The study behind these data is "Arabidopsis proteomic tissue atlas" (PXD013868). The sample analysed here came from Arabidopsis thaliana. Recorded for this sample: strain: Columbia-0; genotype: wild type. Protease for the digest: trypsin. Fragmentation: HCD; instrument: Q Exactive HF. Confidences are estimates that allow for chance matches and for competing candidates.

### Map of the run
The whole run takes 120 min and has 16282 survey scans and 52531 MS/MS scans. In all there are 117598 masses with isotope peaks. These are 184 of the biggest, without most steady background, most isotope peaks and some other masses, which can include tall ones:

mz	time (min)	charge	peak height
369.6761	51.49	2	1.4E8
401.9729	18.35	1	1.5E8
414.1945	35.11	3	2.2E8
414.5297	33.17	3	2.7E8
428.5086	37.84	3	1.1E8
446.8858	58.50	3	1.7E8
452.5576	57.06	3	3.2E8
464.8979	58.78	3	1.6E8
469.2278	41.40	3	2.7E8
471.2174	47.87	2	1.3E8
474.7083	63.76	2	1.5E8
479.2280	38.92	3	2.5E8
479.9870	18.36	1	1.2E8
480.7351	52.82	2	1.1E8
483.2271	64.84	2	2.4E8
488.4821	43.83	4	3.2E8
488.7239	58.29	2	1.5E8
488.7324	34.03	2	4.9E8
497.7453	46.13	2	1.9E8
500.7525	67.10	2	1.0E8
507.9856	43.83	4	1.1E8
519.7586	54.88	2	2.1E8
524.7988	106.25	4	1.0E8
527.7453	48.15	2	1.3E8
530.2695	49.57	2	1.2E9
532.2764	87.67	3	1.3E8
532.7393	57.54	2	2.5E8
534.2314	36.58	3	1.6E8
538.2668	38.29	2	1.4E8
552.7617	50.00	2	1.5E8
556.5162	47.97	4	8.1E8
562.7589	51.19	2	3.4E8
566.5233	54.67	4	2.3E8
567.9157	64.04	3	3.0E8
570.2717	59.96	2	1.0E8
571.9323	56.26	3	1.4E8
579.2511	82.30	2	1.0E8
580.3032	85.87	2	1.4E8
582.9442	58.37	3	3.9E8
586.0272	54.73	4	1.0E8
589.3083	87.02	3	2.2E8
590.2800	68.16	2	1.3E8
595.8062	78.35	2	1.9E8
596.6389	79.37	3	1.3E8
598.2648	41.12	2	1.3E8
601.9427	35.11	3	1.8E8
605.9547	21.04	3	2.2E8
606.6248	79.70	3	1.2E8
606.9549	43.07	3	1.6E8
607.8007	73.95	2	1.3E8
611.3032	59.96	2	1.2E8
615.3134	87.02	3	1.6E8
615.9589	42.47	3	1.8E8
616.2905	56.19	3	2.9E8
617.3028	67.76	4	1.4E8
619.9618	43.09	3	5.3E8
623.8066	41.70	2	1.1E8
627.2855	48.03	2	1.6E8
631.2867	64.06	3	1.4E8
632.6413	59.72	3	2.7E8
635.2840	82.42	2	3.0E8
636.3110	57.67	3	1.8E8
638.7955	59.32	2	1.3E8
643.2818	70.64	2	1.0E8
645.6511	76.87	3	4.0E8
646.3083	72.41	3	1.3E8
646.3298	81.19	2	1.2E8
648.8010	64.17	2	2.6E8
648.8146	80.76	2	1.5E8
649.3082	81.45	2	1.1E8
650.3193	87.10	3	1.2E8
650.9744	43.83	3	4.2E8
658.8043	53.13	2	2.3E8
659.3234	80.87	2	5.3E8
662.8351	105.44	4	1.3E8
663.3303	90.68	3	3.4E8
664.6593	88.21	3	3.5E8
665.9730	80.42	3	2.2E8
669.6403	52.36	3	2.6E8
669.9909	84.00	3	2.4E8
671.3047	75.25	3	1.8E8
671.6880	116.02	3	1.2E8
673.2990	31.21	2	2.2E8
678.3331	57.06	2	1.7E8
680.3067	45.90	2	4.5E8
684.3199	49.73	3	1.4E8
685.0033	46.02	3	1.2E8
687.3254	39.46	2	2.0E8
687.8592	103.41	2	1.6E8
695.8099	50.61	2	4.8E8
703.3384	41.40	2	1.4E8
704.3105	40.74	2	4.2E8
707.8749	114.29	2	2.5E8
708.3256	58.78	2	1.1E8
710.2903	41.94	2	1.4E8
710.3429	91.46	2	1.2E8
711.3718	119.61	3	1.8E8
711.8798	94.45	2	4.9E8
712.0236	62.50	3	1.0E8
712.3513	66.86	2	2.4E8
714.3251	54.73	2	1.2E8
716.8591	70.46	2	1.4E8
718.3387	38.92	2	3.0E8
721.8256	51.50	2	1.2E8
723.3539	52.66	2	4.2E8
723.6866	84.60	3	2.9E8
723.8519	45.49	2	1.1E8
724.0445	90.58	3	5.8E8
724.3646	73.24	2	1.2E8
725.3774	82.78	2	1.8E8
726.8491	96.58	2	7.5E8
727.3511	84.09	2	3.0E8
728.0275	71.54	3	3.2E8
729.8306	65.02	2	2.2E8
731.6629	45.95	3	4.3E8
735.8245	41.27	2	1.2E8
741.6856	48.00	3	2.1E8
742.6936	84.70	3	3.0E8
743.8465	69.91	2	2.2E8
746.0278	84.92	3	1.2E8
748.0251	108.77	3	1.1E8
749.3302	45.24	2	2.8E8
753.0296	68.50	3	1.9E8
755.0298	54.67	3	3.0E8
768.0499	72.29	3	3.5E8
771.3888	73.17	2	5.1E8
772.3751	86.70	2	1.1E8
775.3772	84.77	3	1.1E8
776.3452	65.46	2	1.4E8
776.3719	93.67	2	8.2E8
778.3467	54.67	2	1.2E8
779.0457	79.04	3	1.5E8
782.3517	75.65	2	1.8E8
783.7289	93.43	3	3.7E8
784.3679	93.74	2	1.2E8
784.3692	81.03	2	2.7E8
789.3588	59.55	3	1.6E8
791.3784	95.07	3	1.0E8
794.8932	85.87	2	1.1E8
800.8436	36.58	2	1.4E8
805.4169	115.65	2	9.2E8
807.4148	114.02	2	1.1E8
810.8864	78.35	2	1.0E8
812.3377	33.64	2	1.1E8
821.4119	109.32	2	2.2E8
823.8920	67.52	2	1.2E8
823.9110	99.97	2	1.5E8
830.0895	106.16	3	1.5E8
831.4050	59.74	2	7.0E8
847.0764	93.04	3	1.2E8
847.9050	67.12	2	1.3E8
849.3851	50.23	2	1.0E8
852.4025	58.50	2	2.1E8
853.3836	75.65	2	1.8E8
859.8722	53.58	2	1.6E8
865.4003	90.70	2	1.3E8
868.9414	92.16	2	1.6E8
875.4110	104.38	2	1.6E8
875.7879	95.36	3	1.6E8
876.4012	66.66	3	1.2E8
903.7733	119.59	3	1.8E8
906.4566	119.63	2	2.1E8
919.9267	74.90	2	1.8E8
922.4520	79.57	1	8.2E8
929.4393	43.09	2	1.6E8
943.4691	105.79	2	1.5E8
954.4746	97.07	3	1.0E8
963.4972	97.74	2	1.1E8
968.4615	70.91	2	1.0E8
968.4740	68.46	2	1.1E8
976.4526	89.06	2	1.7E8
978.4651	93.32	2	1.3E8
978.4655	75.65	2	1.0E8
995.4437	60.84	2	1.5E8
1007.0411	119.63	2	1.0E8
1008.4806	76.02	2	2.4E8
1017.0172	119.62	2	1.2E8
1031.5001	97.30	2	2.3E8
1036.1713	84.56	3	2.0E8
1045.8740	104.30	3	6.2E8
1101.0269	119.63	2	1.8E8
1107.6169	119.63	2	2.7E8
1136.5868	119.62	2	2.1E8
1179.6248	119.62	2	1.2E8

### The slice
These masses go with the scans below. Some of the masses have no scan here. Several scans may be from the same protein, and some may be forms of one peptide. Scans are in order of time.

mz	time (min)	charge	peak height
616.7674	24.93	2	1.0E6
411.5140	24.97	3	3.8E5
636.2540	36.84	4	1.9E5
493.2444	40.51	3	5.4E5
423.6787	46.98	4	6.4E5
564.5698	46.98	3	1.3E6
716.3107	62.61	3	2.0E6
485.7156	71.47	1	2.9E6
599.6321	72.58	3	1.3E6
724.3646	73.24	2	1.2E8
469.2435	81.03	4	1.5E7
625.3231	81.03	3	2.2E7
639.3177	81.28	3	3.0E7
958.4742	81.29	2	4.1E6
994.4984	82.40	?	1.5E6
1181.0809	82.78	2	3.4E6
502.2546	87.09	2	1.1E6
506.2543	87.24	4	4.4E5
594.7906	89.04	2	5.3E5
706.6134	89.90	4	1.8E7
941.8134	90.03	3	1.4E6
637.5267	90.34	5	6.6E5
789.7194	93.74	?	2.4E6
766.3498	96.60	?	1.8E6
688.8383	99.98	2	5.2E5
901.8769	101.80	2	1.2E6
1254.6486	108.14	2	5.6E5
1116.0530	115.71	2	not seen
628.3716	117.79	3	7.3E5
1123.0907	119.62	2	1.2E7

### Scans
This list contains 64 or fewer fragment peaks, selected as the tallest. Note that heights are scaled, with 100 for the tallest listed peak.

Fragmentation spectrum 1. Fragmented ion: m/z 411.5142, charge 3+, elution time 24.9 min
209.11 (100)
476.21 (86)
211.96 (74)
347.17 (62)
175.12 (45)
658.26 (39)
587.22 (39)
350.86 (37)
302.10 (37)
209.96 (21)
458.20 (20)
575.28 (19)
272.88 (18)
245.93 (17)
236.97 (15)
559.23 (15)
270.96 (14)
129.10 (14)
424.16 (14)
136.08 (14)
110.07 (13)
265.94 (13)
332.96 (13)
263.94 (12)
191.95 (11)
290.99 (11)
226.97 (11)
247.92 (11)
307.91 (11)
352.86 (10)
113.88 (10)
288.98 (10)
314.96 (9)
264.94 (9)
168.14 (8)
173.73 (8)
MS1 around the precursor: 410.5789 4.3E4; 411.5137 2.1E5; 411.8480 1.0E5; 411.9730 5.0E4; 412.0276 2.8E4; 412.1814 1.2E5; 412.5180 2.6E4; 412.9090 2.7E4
Assignments: 175.12 is y1 +R, 347.17 is y3 +GD, 476.21 is y4 +E, 575.28 is y5 +V, 424.16 is b4, 587.22 is b5 +Y, 658.26 is b6 +A, 458.20 is y4-H2O, 559.23 is a5, 110.07 is imm H, 136.08 is imm Y
Call: NHDGYAVEGDR - 0.99
Source protein: Purple acid phosphatase 10 (PAP10, Q9SIV9)

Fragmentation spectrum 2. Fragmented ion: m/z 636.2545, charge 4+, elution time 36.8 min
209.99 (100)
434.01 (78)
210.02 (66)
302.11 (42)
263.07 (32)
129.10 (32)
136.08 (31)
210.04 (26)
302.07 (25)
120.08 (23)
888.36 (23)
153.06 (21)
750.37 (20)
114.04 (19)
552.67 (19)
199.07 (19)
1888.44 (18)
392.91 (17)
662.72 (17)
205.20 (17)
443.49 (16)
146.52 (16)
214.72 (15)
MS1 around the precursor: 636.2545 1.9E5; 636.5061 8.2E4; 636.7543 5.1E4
Assignments: none made
Call: unknown

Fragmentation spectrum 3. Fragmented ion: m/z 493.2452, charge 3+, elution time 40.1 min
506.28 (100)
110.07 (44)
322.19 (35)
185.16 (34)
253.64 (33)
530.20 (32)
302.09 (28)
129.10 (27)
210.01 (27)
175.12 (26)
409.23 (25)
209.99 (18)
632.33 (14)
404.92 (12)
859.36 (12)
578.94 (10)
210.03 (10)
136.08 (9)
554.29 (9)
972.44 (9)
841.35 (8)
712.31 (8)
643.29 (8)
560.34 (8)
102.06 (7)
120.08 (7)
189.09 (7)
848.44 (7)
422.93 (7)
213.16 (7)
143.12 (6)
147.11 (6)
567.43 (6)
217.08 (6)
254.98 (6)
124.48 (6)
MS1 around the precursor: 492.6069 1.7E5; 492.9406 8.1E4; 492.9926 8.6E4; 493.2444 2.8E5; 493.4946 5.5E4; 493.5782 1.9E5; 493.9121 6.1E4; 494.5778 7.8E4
Assignments: 175.12 is y1 +R, 409.23 is y3 +PH, 506.28 is y4 +P, 253.64 is y4++, 530.20 is b4, 643.29 is b5 +I, 859.36 is b7 +SE, 972.44 is b8 +L, 712.31 is b6-H2O, 841.35 is b7-H2O, 189.09 is internal-SE-CO, 217.08 is internal-SE, 102.06 is imm E, 110.07 is imm H, 136.08 is imm Y
Call: HYNDISELPPHR - 0.99
Source protein: Soluble inorganic pyrophosphatase 4 (PPA4, Q9LFF9)

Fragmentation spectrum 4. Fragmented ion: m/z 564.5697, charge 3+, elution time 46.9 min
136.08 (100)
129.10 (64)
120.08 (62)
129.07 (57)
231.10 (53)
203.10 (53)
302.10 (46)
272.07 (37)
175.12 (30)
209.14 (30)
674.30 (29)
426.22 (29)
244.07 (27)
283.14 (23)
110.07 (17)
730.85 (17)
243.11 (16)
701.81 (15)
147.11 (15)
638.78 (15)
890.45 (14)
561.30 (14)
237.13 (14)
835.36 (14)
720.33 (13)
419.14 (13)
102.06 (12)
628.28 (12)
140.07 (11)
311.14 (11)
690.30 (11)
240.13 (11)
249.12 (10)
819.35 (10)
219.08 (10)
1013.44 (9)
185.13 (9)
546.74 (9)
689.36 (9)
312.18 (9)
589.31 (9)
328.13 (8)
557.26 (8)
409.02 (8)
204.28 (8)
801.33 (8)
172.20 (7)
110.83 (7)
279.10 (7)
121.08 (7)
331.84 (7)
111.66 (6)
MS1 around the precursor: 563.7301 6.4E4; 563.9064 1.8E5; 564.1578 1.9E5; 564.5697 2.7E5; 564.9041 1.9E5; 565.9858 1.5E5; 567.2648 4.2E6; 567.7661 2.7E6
Assignments: 175.12 is y1 +R, 312.18 is y2 +H, 426.22 is y3 +N, 557.26 is y4 +M, 720.33 is y5 +Y, 835.36 is y6 +D, 546.74 is y8++ +EK, 628.28 is y9++ +Y, 701.81 is y10++ +F, 272.07 is b2-H2O, 419.14 is b3-H2O, 102.06 is a1, 110.07 is imm H, 120.08 is imm F, 136.08 is imm Y
Call: EC[Carbamidomethyl]FYEKDYMNHR - 0.99
Source protein: Nucleolar protein (At1g63810, Q0WVM5)

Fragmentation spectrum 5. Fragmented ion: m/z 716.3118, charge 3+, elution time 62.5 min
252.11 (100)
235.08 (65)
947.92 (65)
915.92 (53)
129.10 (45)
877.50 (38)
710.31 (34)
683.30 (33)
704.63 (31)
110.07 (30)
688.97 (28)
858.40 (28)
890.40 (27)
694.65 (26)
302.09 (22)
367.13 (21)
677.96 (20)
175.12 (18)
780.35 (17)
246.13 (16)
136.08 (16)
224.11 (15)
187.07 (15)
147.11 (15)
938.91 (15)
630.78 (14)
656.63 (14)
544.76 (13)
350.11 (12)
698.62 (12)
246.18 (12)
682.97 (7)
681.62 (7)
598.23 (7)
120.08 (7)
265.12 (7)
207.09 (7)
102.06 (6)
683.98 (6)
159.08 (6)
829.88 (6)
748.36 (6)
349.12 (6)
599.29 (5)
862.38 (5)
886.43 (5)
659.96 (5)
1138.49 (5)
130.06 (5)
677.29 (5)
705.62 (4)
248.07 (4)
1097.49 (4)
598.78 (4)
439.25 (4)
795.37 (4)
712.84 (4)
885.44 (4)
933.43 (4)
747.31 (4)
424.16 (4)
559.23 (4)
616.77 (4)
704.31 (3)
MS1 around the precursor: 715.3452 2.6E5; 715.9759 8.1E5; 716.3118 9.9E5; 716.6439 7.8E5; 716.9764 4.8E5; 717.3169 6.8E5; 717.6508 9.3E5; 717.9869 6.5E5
Assignments: 175.12 is y1 +R, 599.29 is y4 +FYN, 544.76 is y7++ +RM[Oxidation]W, 630.78 is y9++ +GD, 780.35 is y12++ +AVE, 890.40 is y14++ +GY, 947.92 is y15++ +D, 677.96 is y16+++ +H, 252.11 is b2 +NH, 367.13 is b3 +D, 424.16 is b4 +G, 598.78 is y9-CH4SO++, 748.36 is y12-CH4SO++, 915.92 is y15-CH4SO++, 938.91 is y15-H2O++, 235.08 is b2-NH3, 349.12 is b3-H2O, 350.11 is b3-NH3, 224.11 is a2, 710.31 is precursor-NH3+++, 159.08 is internal-EG-CO, 187.07 is internal-EG, 102.06 is imm E, 110.07 is imm H, 120.08 is imm F, 136.08 is imm Y
Call: NHDGYAVEGDRM[Oxidation]WFYNR selected as M+1 - 0.80 or NHDGYAVEGDRMW[Oxidation]FYNR selected as M+1 - 0.15
Source protein: Purple acid phosphatase 10 (PAP10, Q9SIV9)

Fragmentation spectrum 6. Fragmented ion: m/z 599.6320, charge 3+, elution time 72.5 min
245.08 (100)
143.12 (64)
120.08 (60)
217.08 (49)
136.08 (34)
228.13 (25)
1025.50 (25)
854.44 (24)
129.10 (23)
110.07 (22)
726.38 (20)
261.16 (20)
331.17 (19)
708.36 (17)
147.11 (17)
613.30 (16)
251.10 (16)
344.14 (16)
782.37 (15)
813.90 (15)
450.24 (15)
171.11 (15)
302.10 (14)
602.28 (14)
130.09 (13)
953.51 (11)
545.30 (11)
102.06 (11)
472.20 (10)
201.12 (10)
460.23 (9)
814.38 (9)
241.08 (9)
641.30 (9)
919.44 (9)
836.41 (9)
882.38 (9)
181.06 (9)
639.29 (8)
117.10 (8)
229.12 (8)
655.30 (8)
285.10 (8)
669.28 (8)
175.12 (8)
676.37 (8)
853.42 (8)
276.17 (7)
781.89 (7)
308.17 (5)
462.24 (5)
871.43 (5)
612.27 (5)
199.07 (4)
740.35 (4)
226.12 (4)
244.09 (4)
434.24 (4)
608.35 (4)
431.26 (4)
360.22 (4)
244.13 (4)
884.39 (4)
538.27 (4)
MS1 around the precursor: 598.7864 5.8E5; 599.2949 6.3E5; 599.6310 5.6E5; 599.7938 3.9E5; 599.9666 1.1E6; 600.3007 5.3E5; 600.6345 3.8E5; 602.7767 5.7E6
Assignments: 147.11 is y1 +K, 261.16 is y2 +N, 360.22 is y3 +V, 431.26 is y4 +A, 545.30 is y5 +N, 708.36 is y6 +Y, 871.43 is y7 +Y, 1025.50 is y9 +PG, 655.30 is y11++ +HM[Oxidation], 740.35 is y13++ +GI, 813.90 is y14++ +F, 171.11 is b2 +GL, 129.10 is y1-H2O, 130.09 is y1-NH3, 244.13 is y2-NH3, 781.89 is y14-CH4SO++, 143.12 is a2, 308.17 is internal-GIH, 110.07 is imm H, 120.08 is imm F, 136.08 is imm Y
Call: GLFGIHM[Oxidation]PGYYNAVNK - 0.99
Source protein: Glycosyl hydrolase family protein (BGLC1, A0A1P8BG25)

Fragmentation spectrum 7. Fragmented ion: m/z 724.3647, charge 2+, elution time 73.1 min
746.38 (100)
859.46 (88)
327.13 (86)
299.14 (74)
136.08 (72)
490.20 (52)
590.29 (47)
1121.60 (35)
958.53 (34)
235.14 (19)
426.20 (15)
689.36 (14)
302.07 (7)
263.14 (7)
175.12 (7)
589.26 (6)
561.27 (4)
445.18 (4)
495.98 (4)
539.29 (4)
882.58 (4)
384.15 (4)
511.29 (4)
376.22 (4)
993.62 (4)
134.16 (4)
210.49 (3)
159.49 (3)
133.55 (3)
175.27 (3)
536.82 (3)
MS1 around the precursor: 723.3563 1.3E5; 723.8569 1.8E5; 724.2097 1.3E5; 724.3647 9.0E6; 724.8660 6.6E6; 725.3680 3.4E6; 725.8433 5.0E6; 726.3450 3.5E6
Assignments: 175.12 is y1 +R, 590.29 is y5, 689.36 is y6 +V, 746.38 is y7 +G, 859.46 is y8 +L, 958.53 is y9 +V, 1121.60 is y10 +Y, 327.13 is b2 +YY, 490.20 is b3 +Y, 589.26 is b4 +V, 299.14 is a2, 561.27 is a4, 235.14 is internal-YV-CO, 263.14 is internal-YV, 376.22 is internal-YVL, 426.20 is internal-YYV, 539.29 is internal-YYVL, 136.08 is imm Y
Call: YYYVLGVGQTER - 0.99
Source protein: Purple acid phosphatase 10 (PAP10, Q9SIV9)

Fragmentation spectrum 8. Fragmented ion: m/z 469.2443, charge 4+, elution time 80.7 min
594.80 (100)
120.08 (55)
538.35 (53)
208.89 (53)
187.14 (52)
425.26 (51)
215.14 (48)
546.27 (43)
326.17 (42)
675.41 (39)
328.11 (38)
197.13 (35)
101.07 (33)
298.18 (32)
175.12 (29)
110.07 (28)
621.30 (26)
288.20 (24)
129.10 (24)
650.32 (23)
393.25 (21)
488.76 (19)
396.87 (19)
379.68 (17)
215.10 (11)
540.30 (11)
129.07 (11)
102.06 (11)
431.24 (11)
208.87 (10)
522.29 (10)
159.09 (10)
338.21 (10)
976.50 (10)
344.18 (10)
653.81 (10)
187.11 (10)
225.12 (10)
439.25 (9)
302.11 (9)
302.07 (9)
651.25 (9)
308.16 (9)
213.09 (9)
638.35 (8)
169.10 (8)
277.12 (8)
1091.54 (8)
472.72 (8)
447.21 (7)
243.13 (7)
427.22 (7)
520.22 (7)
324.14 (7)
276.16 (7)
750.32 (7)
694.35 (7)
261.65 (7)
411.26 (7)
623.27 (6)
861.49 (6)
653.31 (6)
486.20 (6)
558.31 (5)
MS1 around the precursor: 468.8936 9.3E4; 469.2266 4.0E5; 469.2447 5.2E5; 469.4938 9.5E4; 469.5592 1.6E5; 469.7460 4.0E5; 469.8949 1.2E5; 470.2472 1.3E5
Assignments: 175.12 is y1 +R, 288.20 is y2 +L, 425.26 is y3 +H, 538.35 is y4 +L, 675.41 is y5 +H, 338.21 is y5++, 861.49 is y6 +W, 431.24 is y6++, 976.50 is y7 +D, 488.76 is y7++, 326.17 is y7+++, 1091.54 is y8 +D, 546.27 is y8++, 594.80 is y9++ +P, 396.87 is y9+++, 243.13 is b2 +EL, 344.18 is b3 +T, 558.31 is b5 +IT, 650.32 is y10-NH3++, 225.12 is b2-H2O, 439.25 is b4-H2O, 540.30 is b5-H2O, 102.06 is a1, 215.14 is a2, 213.09 is internal-PD, 324.14 is internal-WH, 328.11 is internal-PDD, 101.07 is imm Q, 110.07 is imm H, 159.09 is imm W
Call: ELTITQPDDWHLHLR - 0.99
Source protein: Dihydroorotase, mitochondrial (PYR4, O04904)

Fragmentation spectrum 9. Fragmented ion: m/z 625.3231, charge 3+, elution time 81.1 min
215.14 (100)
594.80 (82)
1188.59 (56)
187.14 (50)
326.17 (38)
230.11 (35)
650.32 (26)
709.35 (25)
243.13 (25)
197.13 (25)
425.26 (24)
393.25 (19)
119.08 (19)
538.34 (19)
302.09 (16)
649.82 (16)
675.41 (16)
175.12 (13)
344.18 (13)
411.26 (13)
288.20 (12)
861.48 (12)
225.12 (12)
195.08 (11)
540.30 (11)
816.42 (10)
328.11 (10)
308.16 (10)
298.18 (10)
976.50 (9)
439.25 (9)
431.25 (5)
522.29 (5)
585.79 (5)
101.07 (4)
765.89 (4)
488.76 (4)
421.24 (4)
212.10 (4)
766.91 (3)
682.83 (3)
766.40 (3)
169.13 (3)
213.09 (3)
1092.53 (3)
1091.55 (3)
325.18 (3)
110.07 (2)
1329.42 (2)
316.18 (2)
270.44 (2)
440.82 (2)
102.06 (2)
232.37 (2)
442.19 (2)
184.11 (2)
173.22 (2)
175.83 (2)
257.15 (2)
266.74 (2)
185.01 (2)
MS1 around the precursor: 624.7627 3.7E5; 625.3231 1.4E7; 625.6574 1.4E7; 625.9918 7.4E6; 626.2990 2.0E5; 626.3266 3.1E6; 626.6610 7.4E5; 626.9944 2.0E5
The same neutral mass as scan 8, at another charge and at about the same time. Recurring here: scan 8's y4, y5, y6, y6++, y7, y7++, y8 and y9++.
Assignments: 175.12 is y1 +R, 288.20 is y2 +L, 425.26 is y3 +H, 538.34 is y4 +L, 675.41 is y5 +H, 861.48 is y6 +W, 431.25 is y6++, 976.50 is y7 +D, 488.76 is y7++, 1091.55 is y8 +D, 1188.59 is y9 +P, 594.80 is y9++, 709.35 is y11++ +TQ, 765.89 is y12++ +I, 816.42 is y13++ +T, 243.13 is b2 +EL, 344.18 is b3 +T, 585.79 is y9-H2O++, 649.82 is y10-H2O++, 650.32 is y10-NH3++, 225.12 is b2-H2O, 326.17 is b3-H2O, 439.25 is b4-H2O, 540.30 is b5-H2O, 766.40 is b7-NH3, 102.06 is a1, 215.14 is a2, 316.18 is a3, 212.10 is internal-TQ-H2O, 213.09 is internal-PD, 230.11 is internal-TQ, 328.11 is internal-PDD, 101.07 is imm Q, 110.07 is imm H
Call: ELTITQPDDWHLHLR - 0.99
Source protein: Dihydroorotase, mitochondrial (PYR4, O04904)

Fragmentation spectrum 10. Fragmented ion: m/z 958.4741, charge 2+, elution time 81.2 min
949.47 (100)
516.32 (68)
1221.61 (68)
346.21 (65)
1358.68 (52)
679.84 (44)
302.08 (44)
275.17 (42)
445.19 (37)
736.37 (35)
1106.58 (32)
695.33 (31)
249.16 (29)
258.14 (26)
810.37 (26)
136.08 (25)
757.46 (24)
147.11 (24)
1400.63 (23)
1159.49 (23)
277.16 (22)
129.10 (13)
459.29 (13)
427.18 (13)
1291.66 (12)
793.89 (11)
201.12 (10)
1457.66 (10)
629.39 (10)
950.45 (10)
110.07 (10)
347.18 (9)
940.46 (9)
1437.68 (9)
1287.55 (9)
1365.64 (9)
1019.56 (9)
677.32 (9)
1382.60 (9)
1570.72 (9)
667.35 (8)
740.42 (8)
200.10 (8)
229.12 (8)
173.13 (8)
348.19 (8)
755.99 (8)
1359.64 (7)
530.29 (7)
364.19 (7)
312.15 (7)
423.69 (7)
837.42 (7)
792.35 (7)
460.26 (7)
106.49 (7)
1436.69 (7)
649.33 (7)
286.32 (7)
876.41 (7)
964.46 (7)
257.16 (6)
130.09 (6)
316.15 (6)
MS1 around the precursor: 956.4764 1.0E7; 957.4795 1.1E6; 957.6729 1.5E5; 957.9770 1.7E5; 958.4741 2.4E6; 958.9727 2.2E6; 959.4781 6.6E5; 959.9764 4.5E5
Assignments: 147.11 is y1 +K, 275.17 is y2 +Q, 346.21 is y3 +A, 459.29 is y4 +L, 516.32 is y5 +G, 629.39 is y6 +I, 757.46 is y7 +Q, 1019.56 is y9 +FD, 1106.58 is y10 +S, 1221.61 is y11 +D, 1358.68 is y12 +H, 679.84 is y12++, 736.37 is y13++ +L, 793.89 is y14++ +D, 445.19 is b4, 695.33 is b6 +LH, 810.37 is b7 +D, 1159.49 is b10 +SFD, 1287.55 is b11 +Q, 1400.63 is b12 +I, 1457.66 is b13 +G, 1570.72 is b14 +L, 129.10 is y1-H2O, 130.09 is y1-NH3, 257.16 is y2-H2O, 258.14 is y2-NH3, 740.42 is y7-NH3, 312.15 is b3-H2O, 427.18 is b4-H2O, 677.32 is b6-H2O, 792.35 is b7-H2O, 1382.60 is b12-H2O, 876.41 is b16-H2O++, 949.47 is precursor-H2O++, 173.13 is internal-SI-CO, 200.10 is internal-AQ, 201.12 is internal-SI, 229.12 is internal-ID, 316.15 is internal-SID, 110.07 is imm H
Call: ESIDLHDSFDQIGLAQK - 0.99
Source protein: Clathrin heavy chain 2 (CHC2, Q0WLB5) (or a close relative)

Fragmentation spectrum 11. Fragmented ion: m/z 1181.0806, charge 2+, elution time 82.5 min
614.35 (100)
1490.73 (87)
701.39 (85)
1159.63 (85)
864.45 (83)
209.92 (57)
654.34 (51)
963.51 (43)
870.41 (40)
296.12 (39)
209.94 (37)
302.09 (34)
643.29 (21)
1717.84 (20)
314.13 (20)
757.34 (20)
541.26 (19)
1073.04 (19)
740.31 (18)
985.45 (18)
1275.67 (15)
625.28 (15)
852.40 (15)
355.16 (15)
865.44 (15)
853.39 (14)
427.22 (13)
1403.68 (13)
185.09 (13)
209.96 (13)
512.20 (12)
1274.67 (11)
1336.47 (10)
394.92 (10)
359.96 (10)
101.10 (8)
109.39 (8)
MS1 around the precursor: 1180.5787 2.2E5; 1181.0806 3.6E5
Assignments: none made
Call: unidentified

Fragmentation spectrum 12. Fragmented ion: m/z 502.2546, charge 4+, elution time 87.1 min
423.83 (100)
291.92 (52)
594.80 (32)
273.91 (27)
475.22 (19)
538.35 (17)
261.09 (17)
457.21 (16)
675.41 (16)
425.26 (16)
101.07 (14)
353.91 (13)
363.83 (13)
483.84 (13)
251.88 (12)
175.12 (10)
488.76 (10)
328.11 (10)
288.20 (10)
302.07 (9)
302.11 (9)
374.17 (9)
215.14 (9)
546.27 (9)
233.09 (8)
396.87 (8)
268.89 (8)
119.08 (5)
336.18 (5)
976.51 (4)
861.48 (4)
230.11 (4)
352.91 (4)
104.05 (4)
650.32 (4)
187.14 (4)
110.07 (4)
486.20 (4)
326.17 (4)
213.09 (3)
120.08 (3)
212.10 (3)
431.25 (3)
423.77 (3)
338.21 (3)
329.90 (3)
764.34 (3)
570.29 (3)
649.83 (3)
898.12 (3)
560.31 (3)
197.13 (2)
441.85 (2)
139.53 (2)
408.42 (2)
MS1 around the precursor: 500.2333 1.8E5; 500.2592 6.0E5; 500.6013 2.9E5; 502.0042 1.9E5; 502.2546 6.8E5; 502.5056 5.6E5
Assignments: 175.12 is y1 +R, 288.20 is y2 +L, 425.26 is y3 +H, 538.35 is y4 +L, 675.41 is y5 +H, 338.21 is y5++, 861.48 is y6 +W, 431.25 is y6++, 976.51 is y7 +D, 488.76 is y7++, 326.17 is y7+++, 546.27 is y8++ +D, 594.80 is y9++ +P, 396.87 is y9+++, 261.09 is b2 +ME, 374.17 is b3 +L, 475.22 is b4 +T, 649.83 is y10-H2O++, 650.32 is y10-NH3++, 457.21 is b4-H2O, 570.29 is b5-H2O, 233.09 is a2, 187.14 is internal-LT-CO, 197.13 is internal-LT-H2O, 212.10 is internal-TQ-H2O, 213.09 is internal-PD, 215.14 is internal-LT, 230.11 is internal-TQ, 328.11 is internal-PDD, 764.34 is internal-PDDWHL, 101.07 is imm Q, 104.05 is imm M, 110.07 is imm H
Call: MELTITQPDDWHLHLR selected as M+1 - 0.99
Source protein: Dihydroorotase, mitochondrial (PYR4, O04904)

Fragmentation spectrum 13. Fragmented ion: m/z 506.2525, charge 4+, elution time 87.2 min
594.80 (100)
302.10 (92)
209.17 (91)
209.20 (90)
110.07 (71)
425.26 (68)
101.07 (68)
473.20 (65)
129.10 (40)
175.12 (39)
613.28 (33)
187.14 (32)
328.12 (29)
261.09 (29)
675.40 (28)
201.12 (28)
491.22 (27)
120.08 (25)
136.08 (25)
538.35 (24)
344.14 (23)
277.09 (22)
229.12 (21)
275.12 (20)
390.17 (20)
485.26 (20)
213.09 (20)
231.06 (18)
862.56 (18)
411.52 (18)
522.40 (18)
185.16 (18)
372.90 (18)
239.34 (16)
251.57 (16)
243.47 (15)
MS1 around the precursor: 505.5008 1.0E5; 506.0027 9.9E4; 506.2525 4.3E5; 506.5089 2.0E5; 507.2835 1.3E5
Assignments: 175.12 is y1 +R, 425.26 is y3 +HL, 538.35 is y4 +L, 675.40 is y5 +H, 594.80 is y9++, 277.09 is b2 +M[Oxidation]E, 390.17 is b3 +L, 491.22 is b4 +T, 213.09 is b2-CH4SO, 473.20 is b4-H2O, 101.07 is imm Q, 110.07 is imm H
Call: M[Oxidation]ELTITQPDDWHLHLR selected as M+1 - 0.98
Source protein: Dihydroorotase, mitochondrial (PYR4, O04904)

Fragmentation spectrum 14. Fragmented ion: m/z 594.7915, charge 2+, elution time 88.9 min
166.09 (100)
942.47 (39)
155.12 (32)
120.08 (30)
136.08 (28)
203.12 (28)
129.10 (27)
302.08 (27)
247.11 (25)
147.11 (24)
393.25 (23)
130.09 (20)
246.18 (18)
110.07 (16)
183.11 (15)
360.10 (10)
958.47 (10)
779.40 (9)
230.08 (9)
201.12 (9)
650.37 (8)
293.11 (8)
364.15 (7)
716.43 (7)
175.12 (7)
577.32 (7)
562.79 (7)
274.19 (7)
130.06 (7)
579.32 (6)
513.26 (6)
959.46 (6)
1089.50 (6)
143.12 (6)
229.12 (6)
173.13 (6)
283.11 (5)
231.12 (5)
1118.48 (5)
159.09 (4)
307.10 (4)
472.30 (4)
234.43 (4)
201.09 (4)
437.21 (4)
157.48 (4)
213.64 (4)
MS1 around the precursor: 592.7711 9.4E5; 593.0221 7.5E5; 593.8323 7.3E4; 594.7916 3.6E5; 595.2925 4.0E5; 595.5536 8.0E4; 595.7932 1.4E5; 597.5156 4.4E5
Assignments: 147.11 is y1 +K, 246.18 is y2 +V, 393.25 is y3 +F, 579.32 is y4 +W, 650.37 is y5 +A, 779.40 is y6 +E, 942.47 is y7 +Y, 1089.50 is y8 +M[Oxidation], 247.11 is b2 +VM[Oxidation], 129.10 is y1-H2O, 130.09 is y1-NH3, 183.11 is b2-CH4SO, 562.79 is precursor-CH4SO++, 364.15 is internal-YEA, 120.08 is imm F, 136.08 is imm Y, 159.09 is imm W
Call: VM[Oxidation]YEAWFVK - 0.99
Source protein: Purple acid phosphatase 10 (PAP10, Q9SIV9)

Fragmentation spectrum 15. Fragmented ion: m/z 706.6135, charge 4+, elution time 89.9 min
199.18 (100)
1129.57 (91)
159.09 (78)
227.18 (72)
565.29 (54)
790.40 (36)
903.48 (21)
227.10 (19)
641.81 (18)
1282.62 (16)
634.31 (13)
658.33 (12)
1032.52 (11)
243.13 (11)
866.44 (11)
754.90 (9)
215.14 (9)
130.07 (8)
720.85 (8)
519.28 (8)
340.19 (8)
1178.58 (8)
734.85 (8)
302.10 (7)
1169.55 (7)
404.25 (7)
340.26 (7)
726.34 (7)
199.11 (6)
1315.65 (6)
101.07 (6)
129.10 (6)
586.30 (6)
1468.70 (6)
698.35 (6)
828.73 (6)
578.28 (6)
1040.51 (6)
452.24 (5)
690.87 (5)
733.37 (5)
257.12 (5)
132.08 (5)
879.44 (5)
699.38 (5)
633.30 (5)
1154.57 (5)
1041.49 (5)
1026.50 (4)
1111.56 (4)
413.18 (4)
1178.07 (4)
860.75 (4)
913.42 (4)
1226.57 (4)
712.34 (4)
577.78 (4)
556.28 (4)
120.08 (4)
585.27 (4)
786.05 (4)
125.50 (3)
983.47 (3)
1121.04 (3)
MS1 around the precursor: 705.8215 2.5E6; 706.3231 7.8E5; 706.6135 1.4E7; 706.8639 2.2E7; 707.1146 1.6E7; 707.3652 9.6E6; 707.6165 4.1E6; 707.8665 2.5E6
Assignments: 404.25 is y3 +KEK, 519.28 is y4 +D, 634.31 is y5 +D, 733.37 is y6 +V, 790.40 is y7 +G, 903.48 is y8 +L, 452.24 is y8++, 1032.52 is y9 +E, 1129.57 is y10 +P, 565.29 is y10++, 1315.65 is y11 +W, 658.33 is y11++, 1121.04 is y19++, 1178.07 is y20++ +N, 828.73 is y21+++ +E, 866.44 is y22+++ +L, 227.18 is b2 +IL, 340.26 is b3 +L, 690.87 is b12++, 754.90 is b13++ +Q, 129.10 is y1-H2O, 1111.56 is y10-H2O, 556.28 is y10-H2O++, 1169.55 is y20-NH3++, 199.18 is a2, 199.11 is internal-PE-CO, 215.14 is internal-LE-CO, 227.10 is internal-PE, 243.13 is internal-LE, 257.12 is internal-QQ, 340.19 is internal-PEL, 413.18 is internal-WPE, 101.07 is imm Q, 120.08 is imm F, 159.09 is imm W, 1178.58 is y20++ iso1
Call: ILLENGQSHLFQQWPELGVDDKEK - 0.99
Source protein: UDP-sugar pyrophosphorylase (USP, Q9C5I1)

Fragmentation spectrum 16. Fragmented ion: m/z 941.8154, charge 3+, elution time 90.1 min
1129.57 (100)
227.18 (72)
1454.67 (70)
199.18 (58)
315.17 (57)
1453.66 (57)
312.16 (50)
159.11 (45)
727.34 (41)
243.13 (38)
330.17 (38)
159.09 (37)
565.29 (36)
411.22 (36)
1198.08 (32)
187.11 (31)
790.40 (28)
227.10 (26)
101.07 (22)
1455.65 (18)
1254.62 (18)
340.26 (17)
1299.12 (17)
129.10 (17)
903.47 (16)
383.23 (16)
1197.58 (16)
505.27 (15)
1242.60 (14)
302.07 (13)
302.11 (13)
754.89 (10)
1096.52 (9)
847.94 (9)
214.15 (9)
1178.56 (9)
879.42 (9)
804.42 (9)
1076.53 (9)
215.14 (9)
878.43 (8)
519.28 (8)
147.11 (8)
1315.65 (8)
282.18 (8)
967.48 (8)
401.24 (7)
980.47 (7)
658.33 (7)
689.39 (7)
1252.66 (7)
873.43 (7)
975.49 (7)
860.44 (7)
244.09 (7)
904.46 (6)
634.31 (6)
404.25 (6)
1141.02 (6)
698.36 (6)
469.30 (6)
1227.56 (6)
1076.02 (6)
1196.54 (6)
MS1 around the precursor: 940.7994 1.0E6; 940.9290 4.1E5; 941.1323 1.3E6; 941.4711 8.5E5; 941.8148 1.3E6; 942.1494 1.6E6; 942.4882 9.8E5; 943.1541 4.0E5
The same neutral mass as scan 15, at another charge and at about the same time. Recurring here: scan 15's y4, y5, y7, y8, y10, y10++, y11 and y11++.
Assignments: 147.11 is y1 +K, 404.25 is y3 +KE, 519.28 is y4 +D, 634.31 is y5 +D, 790.40 is y7 +GV, 903.47 is y8 +L, 1129.57 is y10 +PE, 565.29 is y10++, 1315.65 is y11 +W, 658.33 is y11++, 1242.60 is y21++, 1299.12 is y22++ +L, 227.18 is b2 +IL, 340.26 is b3 +L, 469.30 is b4 +E, 1252.66 is b11, 754.89 is b13++ +QQ, 847.94 is b14++ +W, 129.10 is y1-H2O, 975.49 is b9-NH3, 199.18 is a2, 101.07 is imm Q, 159.09 is imm W
Call: ILLENGQSHLFQQWPELGVDDKEK - 0.99
Source protein: UDP-sugar pyrophosphorylase (USP, Q9C5I1)

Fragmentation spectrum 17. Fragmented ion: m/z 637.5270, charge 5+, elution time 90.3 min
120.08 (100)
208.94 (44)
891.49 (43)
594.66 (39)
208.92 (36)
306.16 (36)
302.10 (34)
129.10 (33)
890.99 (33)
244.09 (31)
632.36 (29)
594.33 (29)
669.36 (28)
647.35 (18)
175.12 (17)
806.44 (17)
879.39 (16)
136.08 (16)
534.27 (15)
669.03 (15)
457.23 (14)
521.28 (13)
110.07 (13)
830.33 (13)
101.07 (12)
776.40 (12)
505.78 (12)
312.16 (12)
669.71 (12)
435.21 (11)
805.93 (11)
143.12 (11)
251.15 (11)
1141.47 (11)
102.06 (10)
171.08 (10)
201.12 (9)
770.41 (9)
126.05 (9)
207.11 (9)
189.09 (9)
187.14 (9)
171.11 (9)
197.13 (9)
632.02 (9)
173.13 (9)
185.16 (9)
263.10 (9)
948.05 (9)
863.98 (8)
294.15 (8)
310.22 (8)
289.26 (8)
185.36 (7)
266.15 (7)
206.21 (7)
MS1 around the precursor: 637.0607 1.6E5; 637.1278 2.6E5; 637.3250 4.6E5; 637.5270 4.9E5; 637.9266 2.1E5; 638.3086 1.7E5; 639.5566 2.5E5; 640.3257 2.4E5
Assignments: 175.12 is y1 +R, 306.16 is y2 +M, 435.21 is y3 +E, 534.27 is y4 +V, 647.35 is y5 +L, 776.40 is y6 +E, 457.23 is y7++ +H, 521.28 is y8++ +K, 770.41 is y12++, 805.93 is y13++ +A, 890.99 is y15++ +GL, 594.33 is y15+++, 632.02 is y16+++ +I, 312.16 is b3-H2O, 879.39 is b8-H2O, 1141.47 is b10-H2O, 102.06 is a1, 189.09 is a2, 143.12 is internal-IG-CO, 171.11 is internal-IG, 173.13 is internal-SI-CO, 201.12 is internal-SI, 244.09 is internal-DQ, 251.15 is internal-LH, 263.10 is internal-FD, 101.07 is imm Q, 110.07 is imm H, 120.08 is imm F, 594.66 is y15+++ iso1, 632.36 is y16+++ iso1, 806.44 is y13++ iso1
Call: ESIDLHDSFDQIGLAQKIEKHELVEMR selected as M+3 - 0.90
Source protein: Clathrin heavy chain 2 (CHC2, Q0WLB5) (or a close relative)

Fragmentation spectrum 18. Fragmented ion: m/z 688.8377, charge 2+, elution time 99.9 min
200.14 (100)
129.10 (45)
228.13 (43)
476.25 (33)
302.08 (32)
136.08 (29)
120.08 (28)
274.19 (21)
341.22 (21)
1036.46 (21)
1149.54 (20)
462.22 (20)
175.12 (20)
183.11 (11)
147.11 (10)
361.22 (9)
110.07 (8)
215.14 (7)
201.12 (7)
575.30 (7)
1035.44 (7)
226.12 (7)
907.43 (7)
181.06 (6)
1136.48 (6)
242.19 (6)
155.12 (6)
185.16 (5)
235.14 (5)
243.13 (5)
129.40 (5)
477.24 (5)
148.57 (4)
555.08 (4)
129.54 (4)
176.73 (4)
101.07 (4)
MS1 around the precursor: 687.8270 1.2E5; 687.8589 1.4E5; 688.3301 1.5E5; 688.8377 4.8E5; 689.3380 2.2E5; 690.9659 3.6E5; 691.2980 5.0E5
Assignments: 147.11 is y1 +K, 462.22 is y4 +AED, 575.30 is y5 +L, 1036.46 is y8 +ENW[Dioxidation], 1149.54 is y9 +L, 228.13 is b2 +NL, 341.22 is b3 +L, 129.10 is y1-H2O, 200.14 is a2, 215.14 is internal-LE-CO, 243.13 is internal-LE
Call: NLLENW[Dioxidation]LAEDK - 0.85
Source protein: Clathrin heavy chain 2 (CHC2, Q0WLB5) (or a close relative)

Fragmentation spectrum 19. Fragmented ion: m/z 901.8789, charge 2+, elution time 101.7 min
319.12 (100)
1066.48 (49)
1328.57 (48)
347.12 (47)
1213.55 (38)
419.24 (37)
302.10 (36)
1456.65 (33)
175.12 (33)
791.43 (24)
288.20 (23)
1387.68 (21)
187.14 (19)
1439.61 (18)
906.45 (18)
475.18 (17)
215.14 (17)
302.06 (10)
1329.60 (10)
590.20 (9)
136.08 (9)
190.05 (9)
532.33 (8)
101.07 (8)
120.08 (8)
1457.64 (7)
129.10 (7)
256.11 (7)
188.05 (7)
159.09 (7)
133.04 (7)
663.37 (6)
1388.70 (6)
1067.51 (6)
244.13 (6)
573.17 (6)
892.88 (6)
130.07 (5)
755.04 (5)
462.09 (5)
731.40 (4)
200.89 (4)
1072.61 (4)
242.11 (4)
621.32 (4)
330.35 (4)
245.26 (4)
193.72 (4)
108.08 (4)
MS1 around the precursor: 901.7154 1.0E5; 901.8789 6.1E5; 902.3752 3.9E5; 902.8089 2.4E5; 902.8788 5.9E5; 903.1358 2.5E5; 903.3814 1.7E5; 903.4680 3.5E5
Assignments: 175.12 is y1 +R, 288.20 is y2 +I, 419.24 is y3 +M, 532.33 is y4 +L, 663.37 is y5 +M, 791.43 is y6 +Q, 906.45 is y7 +D, 1066.48 is y8 +C[Carbamidomethyl], 1213.55 is y9 +F, 1328.57 is y10 +D, 1456.65 is y11 +Q, 347.12 is b2 +C[Carbamidomethyl]W, 475.18 is b3 +Q, 590.20 is b4 +D, 1439.61 is y11-NH3, 573.17 is b4-NH3, 133.04 is a1, 319.12 is a2, 892.88 is precursor-H2O++, 101.07 is imm Q, 120.08 is imm F, 159.09 is imm W
Call: C[Carbamidomethyl]WQDFC[Carbamidomethyl]DQMLMIR - 0.99
Source protein: Cullin-4 (CUL4, Q8LGH4)

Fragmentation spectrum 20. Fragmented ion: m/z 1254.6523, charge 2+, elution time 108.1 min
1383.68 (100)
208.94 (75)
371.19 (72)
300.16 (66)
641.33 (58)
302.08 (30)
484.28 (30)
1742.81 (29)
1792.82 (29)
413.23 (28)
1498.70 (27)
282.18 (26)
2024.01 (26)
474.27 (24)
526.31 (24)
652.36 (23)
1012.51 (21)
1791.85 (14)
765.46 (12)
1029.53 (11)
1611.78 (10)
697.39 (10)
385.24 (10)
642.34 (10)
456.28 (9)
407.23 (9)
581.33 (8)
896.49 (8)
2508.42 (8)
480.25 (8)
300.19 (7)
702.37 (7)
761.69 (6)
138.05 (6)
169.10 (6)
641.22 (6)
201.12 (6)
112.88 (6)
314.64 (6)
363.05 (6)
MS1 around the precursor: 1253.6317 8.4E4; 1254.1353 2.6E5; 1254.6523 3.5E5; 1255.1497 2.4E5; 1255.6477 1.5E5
Assignments: 474.27 is y4, 702.37 is y6 +LD, 1029.53 is y10, 1383.68 is y13 +PQE, 1498.70 is y14 +D, 1611.78 is y15 +L, 1742.81 is y16 +M, 2024.01 is y19 +PAI, 1012.51 is y19++, 300.16 is b3 +IAD, 413.23 is b4 +L, 484.28 is b5 +A, 581.33 is b6 +P, 652.36 is b7 +A, 765.46 is b8 +I, 896.49 is b9 +M, 385.24 is a4, 456.28 is a5, 169.10 is internal-AP, 282.18 is internal-LAP, 371.19 is internal-ADLA, 526.31 is internal-PAIML, 641.33 is internal-PAIMLD
Call: IADLAPAIMLDPQEGNGVLDEGLR selected as M+1 - 0.99
Source protein: 3beta-hydroxysteroid-dehydrogenase/decarboxylase isoform 2 (3BETAHSD/D2, Q67ZE1)

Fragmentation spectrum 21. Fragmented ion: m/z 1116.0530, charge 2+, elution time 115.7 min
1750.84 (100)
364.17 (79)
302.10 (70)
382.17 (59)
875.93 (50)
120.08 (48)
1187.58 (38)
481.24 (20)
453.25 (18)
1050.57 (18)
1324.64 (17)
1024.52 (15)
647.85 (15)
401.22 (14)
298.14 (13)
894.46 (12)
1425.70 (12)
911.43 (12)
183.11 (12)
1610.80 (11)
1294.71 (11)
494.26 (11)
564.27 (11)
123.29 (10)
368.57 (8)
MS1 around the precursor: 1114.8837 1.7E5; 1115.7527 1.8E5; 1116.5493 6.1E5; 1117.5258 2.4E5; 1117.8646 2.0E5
Assignments: 911.43 is y7, 1024.52 is y8 +L, 1187.58 is y9 +Y, 1324.64 is y10 +H, 1425.70 is y11 +T, 1750.84 is y14 +PDL, 875.93 is y14++, 382.17 is b3 +FSF, 481.24 is b4 +V, 364.17 is b3-H2O, 453.25 is a4, 564.27 is internal-PDLTH, 120.08 is imm F
Call: FSFVPDLTHYLYTNNMLR - 0.90
Source protein: Clathrin heavy chain 2 (CHC2, Q0WLB5)

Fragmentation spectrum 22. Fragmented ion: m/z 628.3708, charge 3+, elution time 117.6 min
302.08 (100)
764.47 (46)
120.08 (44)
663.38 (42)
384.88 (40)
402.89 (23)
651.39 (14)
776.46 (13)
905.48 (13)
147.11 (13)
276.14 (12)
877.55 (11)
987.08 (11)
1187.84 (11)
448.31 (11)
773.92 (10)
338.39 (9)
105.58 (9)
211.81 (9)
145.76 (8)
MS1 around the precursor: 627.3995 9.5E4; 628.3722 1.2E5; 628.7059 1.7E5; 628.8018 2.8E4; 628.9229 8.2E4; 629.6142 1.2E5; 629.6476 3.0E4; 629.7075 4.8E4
Assignments: 147.11 is y1 +K, 663.38 is y5, 776.46 is y6 +L, 651.39 is b6, 764.47 is b7 +L, 877.55 is b8 +I, 276.14 is internal-FQ, 120.08 is imm F
Call: VLSHTLLITELFQQLK - 0.90
Source protein: Cullin-4 (CUL4, Q8LGH4)

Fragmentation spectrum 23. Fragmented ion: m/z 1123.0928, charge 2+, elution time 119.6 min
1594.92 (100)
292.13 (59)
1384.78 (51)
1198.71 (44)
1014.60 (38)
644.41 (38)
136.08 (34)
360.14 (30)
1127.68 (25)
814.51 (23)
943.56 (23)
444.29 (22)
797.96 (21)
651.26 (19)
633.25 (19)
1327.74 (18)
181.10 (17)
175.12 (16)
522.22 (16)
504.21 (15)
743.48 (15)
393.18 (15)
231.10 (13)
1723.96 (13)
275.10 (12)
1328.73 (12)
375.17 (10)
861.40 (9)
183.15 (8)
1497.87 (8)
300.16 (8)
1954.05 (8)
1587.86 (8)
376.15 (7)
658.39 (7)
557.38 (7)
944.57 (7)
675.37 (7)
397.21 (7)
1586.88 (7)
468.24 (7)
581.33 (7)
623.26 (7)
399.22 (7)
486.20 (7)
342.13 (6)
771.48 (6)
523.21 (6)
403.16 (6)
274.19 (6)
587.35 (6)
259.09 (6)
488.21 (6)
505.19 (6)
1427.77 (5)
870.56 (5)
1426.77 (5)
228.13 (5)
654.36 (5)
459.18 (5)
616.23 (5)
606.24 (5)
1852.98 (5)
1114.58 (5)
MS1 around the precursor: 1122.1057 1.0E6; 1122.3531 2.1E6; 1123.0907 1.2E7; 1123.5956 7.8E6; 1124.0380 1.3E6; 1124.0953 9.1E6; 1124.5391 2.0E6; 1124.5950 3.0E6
Assignments: 175.12 is y1 +R, 274.19 is y2 +V, 444.29 is y4 +GL, 557.38 is y5 +L, 644.41 is y6 +S, 743.48 is y7 +V, 814.51 is y8 +A, 943.56 is y9 +E, 1014.60 is y10 +A, 1127.68 is y11 +L, 1198.71 is y12 +A, 1384.78 is y14 +GE, 1497.87 is y15 +I, 1594.92 is y16 +P, 797.96 is y16++, 1723.96 is y17 +E, 1954.05 is y19 +TE, 292.13 is b2 +YQ, 393.18 is b3 +T, 522.22 is b4 +E, 651.26 is b5 +E, 861.40 is b7 +PI, 275.10 is b2-NH3, 375.17 is b3-H2O, 504.21 is b4-H2O, 505.19 is b4-NH3, 633.25 is b5-H2O, 1114.58 is precursor-NH3++, 231.10 is internal-TE, 259.09 is internal-EE, 300.16 is internal-IGE, 342.13 is internal-TEE-H2O, 360.14 is internal-TEE, 397.21 is internal-EPIG, 468.24 is internal-PIGEA, 581.33 is internal-PIGEAL, 136.08 is imm Y
Call: YQTEEPIGEALAEAVSLGLVR - 0.99
Source protein: NADP-dependent oxidoreductase domain-containing protein (At1g59960, A0A654EL92)

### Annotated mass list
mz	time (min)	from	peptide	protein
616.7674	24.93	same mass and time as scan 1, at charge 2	NHDGYAVEGDR	PAP10
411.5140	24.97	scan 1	NHDGYAVEGDR	PAP10
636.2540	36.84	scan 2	unlabelled	-
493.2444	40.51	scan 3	HYNDISELPPHR	PPA4
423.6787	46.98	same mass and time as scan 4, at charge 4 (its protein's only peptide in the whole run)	EC[Carbamidomethyl]FYEKDYMNHR	Nucleolar protein (Q0WVM5) (rests on one peptide)
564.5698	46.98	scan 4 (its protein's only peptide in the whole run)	EC[Carbamidomethyl]FYEKDYMNHR	Nucleolar protein (Q0WVM5) (rests on one peptide)
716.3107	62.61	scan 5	NHDGYAVEGDRM[Oxidation]WFYNR selected as M+1 (site uncertain)	PAP10
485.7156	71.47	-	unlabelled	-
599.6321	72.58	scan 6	GLFGIHM[Oxidation]PGYYNAVNK	BGLC1
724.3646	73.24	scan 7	YYYVLGVGQTER	PAP10
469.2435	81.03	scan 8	ELTITQPDDWHLHLR	PYR4
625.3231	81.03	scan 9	ELTITQPDDWHLHLR	PYR4
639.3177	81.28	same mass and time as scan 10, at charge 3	ESIDLHDSFDQIGLAQK	CHC2 (or a close relative)
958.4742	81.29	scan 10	ESIDLHDSFDQIGLAQK	CHC2 (or a close relative)
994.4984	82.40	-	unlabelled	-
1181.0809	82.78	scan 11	unlabelled	-
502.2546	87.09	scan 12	MELTITQPDDWHLHLR selected as M+1	PYR4
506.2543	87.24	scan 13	M[Oxidation]ELTITQPDDWHLHLR selected as M+1	PYR4
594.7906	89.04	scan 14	VM[Oxidation]YEAWFVK	PAP10
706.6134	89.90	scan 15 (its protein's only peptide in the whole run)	ILLENGQSHLFQQWPELGVDDKEK	USP (rests on one peptide)
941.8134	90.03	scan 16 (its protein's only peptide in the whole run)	ILLENGQSHLFQQWPELGVDDKEK	USP (rests on one peptide)
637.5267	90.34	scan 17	ESIDLHDSFDQIGLAQKIEKHELVEMR selected as M+3	CHC2 (or a close relative)
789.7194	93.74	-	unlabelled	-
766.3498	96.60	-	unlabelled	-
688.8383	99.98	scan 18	NLLENW[Dioxidation]LAEDK	CHC2 (or a close relative)
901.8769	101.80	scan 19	C[Carbamidomethyl]WQDFC[Carbamidomethyl]DQMLMIR	CUL4
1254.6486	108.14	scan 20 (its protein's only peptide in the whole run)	IADLAPAIMLDPQEGNGVLDEGLR selected as M+1	3BETAHSD/D2 (rests on one peptide)
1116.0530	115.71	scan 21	FSFVPDLTHYLYTNNMLR	CHC2
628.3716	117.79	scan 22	VLSHTLLITELFQQLK	CUL4
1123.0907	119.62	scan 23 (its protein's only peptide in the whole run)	YQTEEPIGEALAEAVSLGLVR	NADP-dependent oxidoreductase domain-containing protein (A0A654EL92) (rests on one peptide)

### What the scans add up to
- Scans 1, 5, 7 and 14: 4 peptides of Purple acid phosphatase 10 (PAP10, Q9SIV9). These scans cover residues 133-144, 337-345 and 439-455 of its 468 residues.
- Scans 8, 9, 12 and 13: 2 peptides of Dihydroorotase, mitochondrial (PYR4, O04904). These scans cover residues 33-48 of its 377 residues.
- Scans 10, 17, 18 and 21: 4 peptides of Clathrin heavy chain 2 (CHC2, Q0WLB5). These scans cover residues 459-469, 795-812 and 1496-1522 of its 1703 residues. 3 of the peptides could also come from a close relative.
- Scans 19 and 22: 2 peptides of Cullin-4 (CUL4, Q8LGH4). These scans cover residues 171-183 and 742-757 of its 792 residues.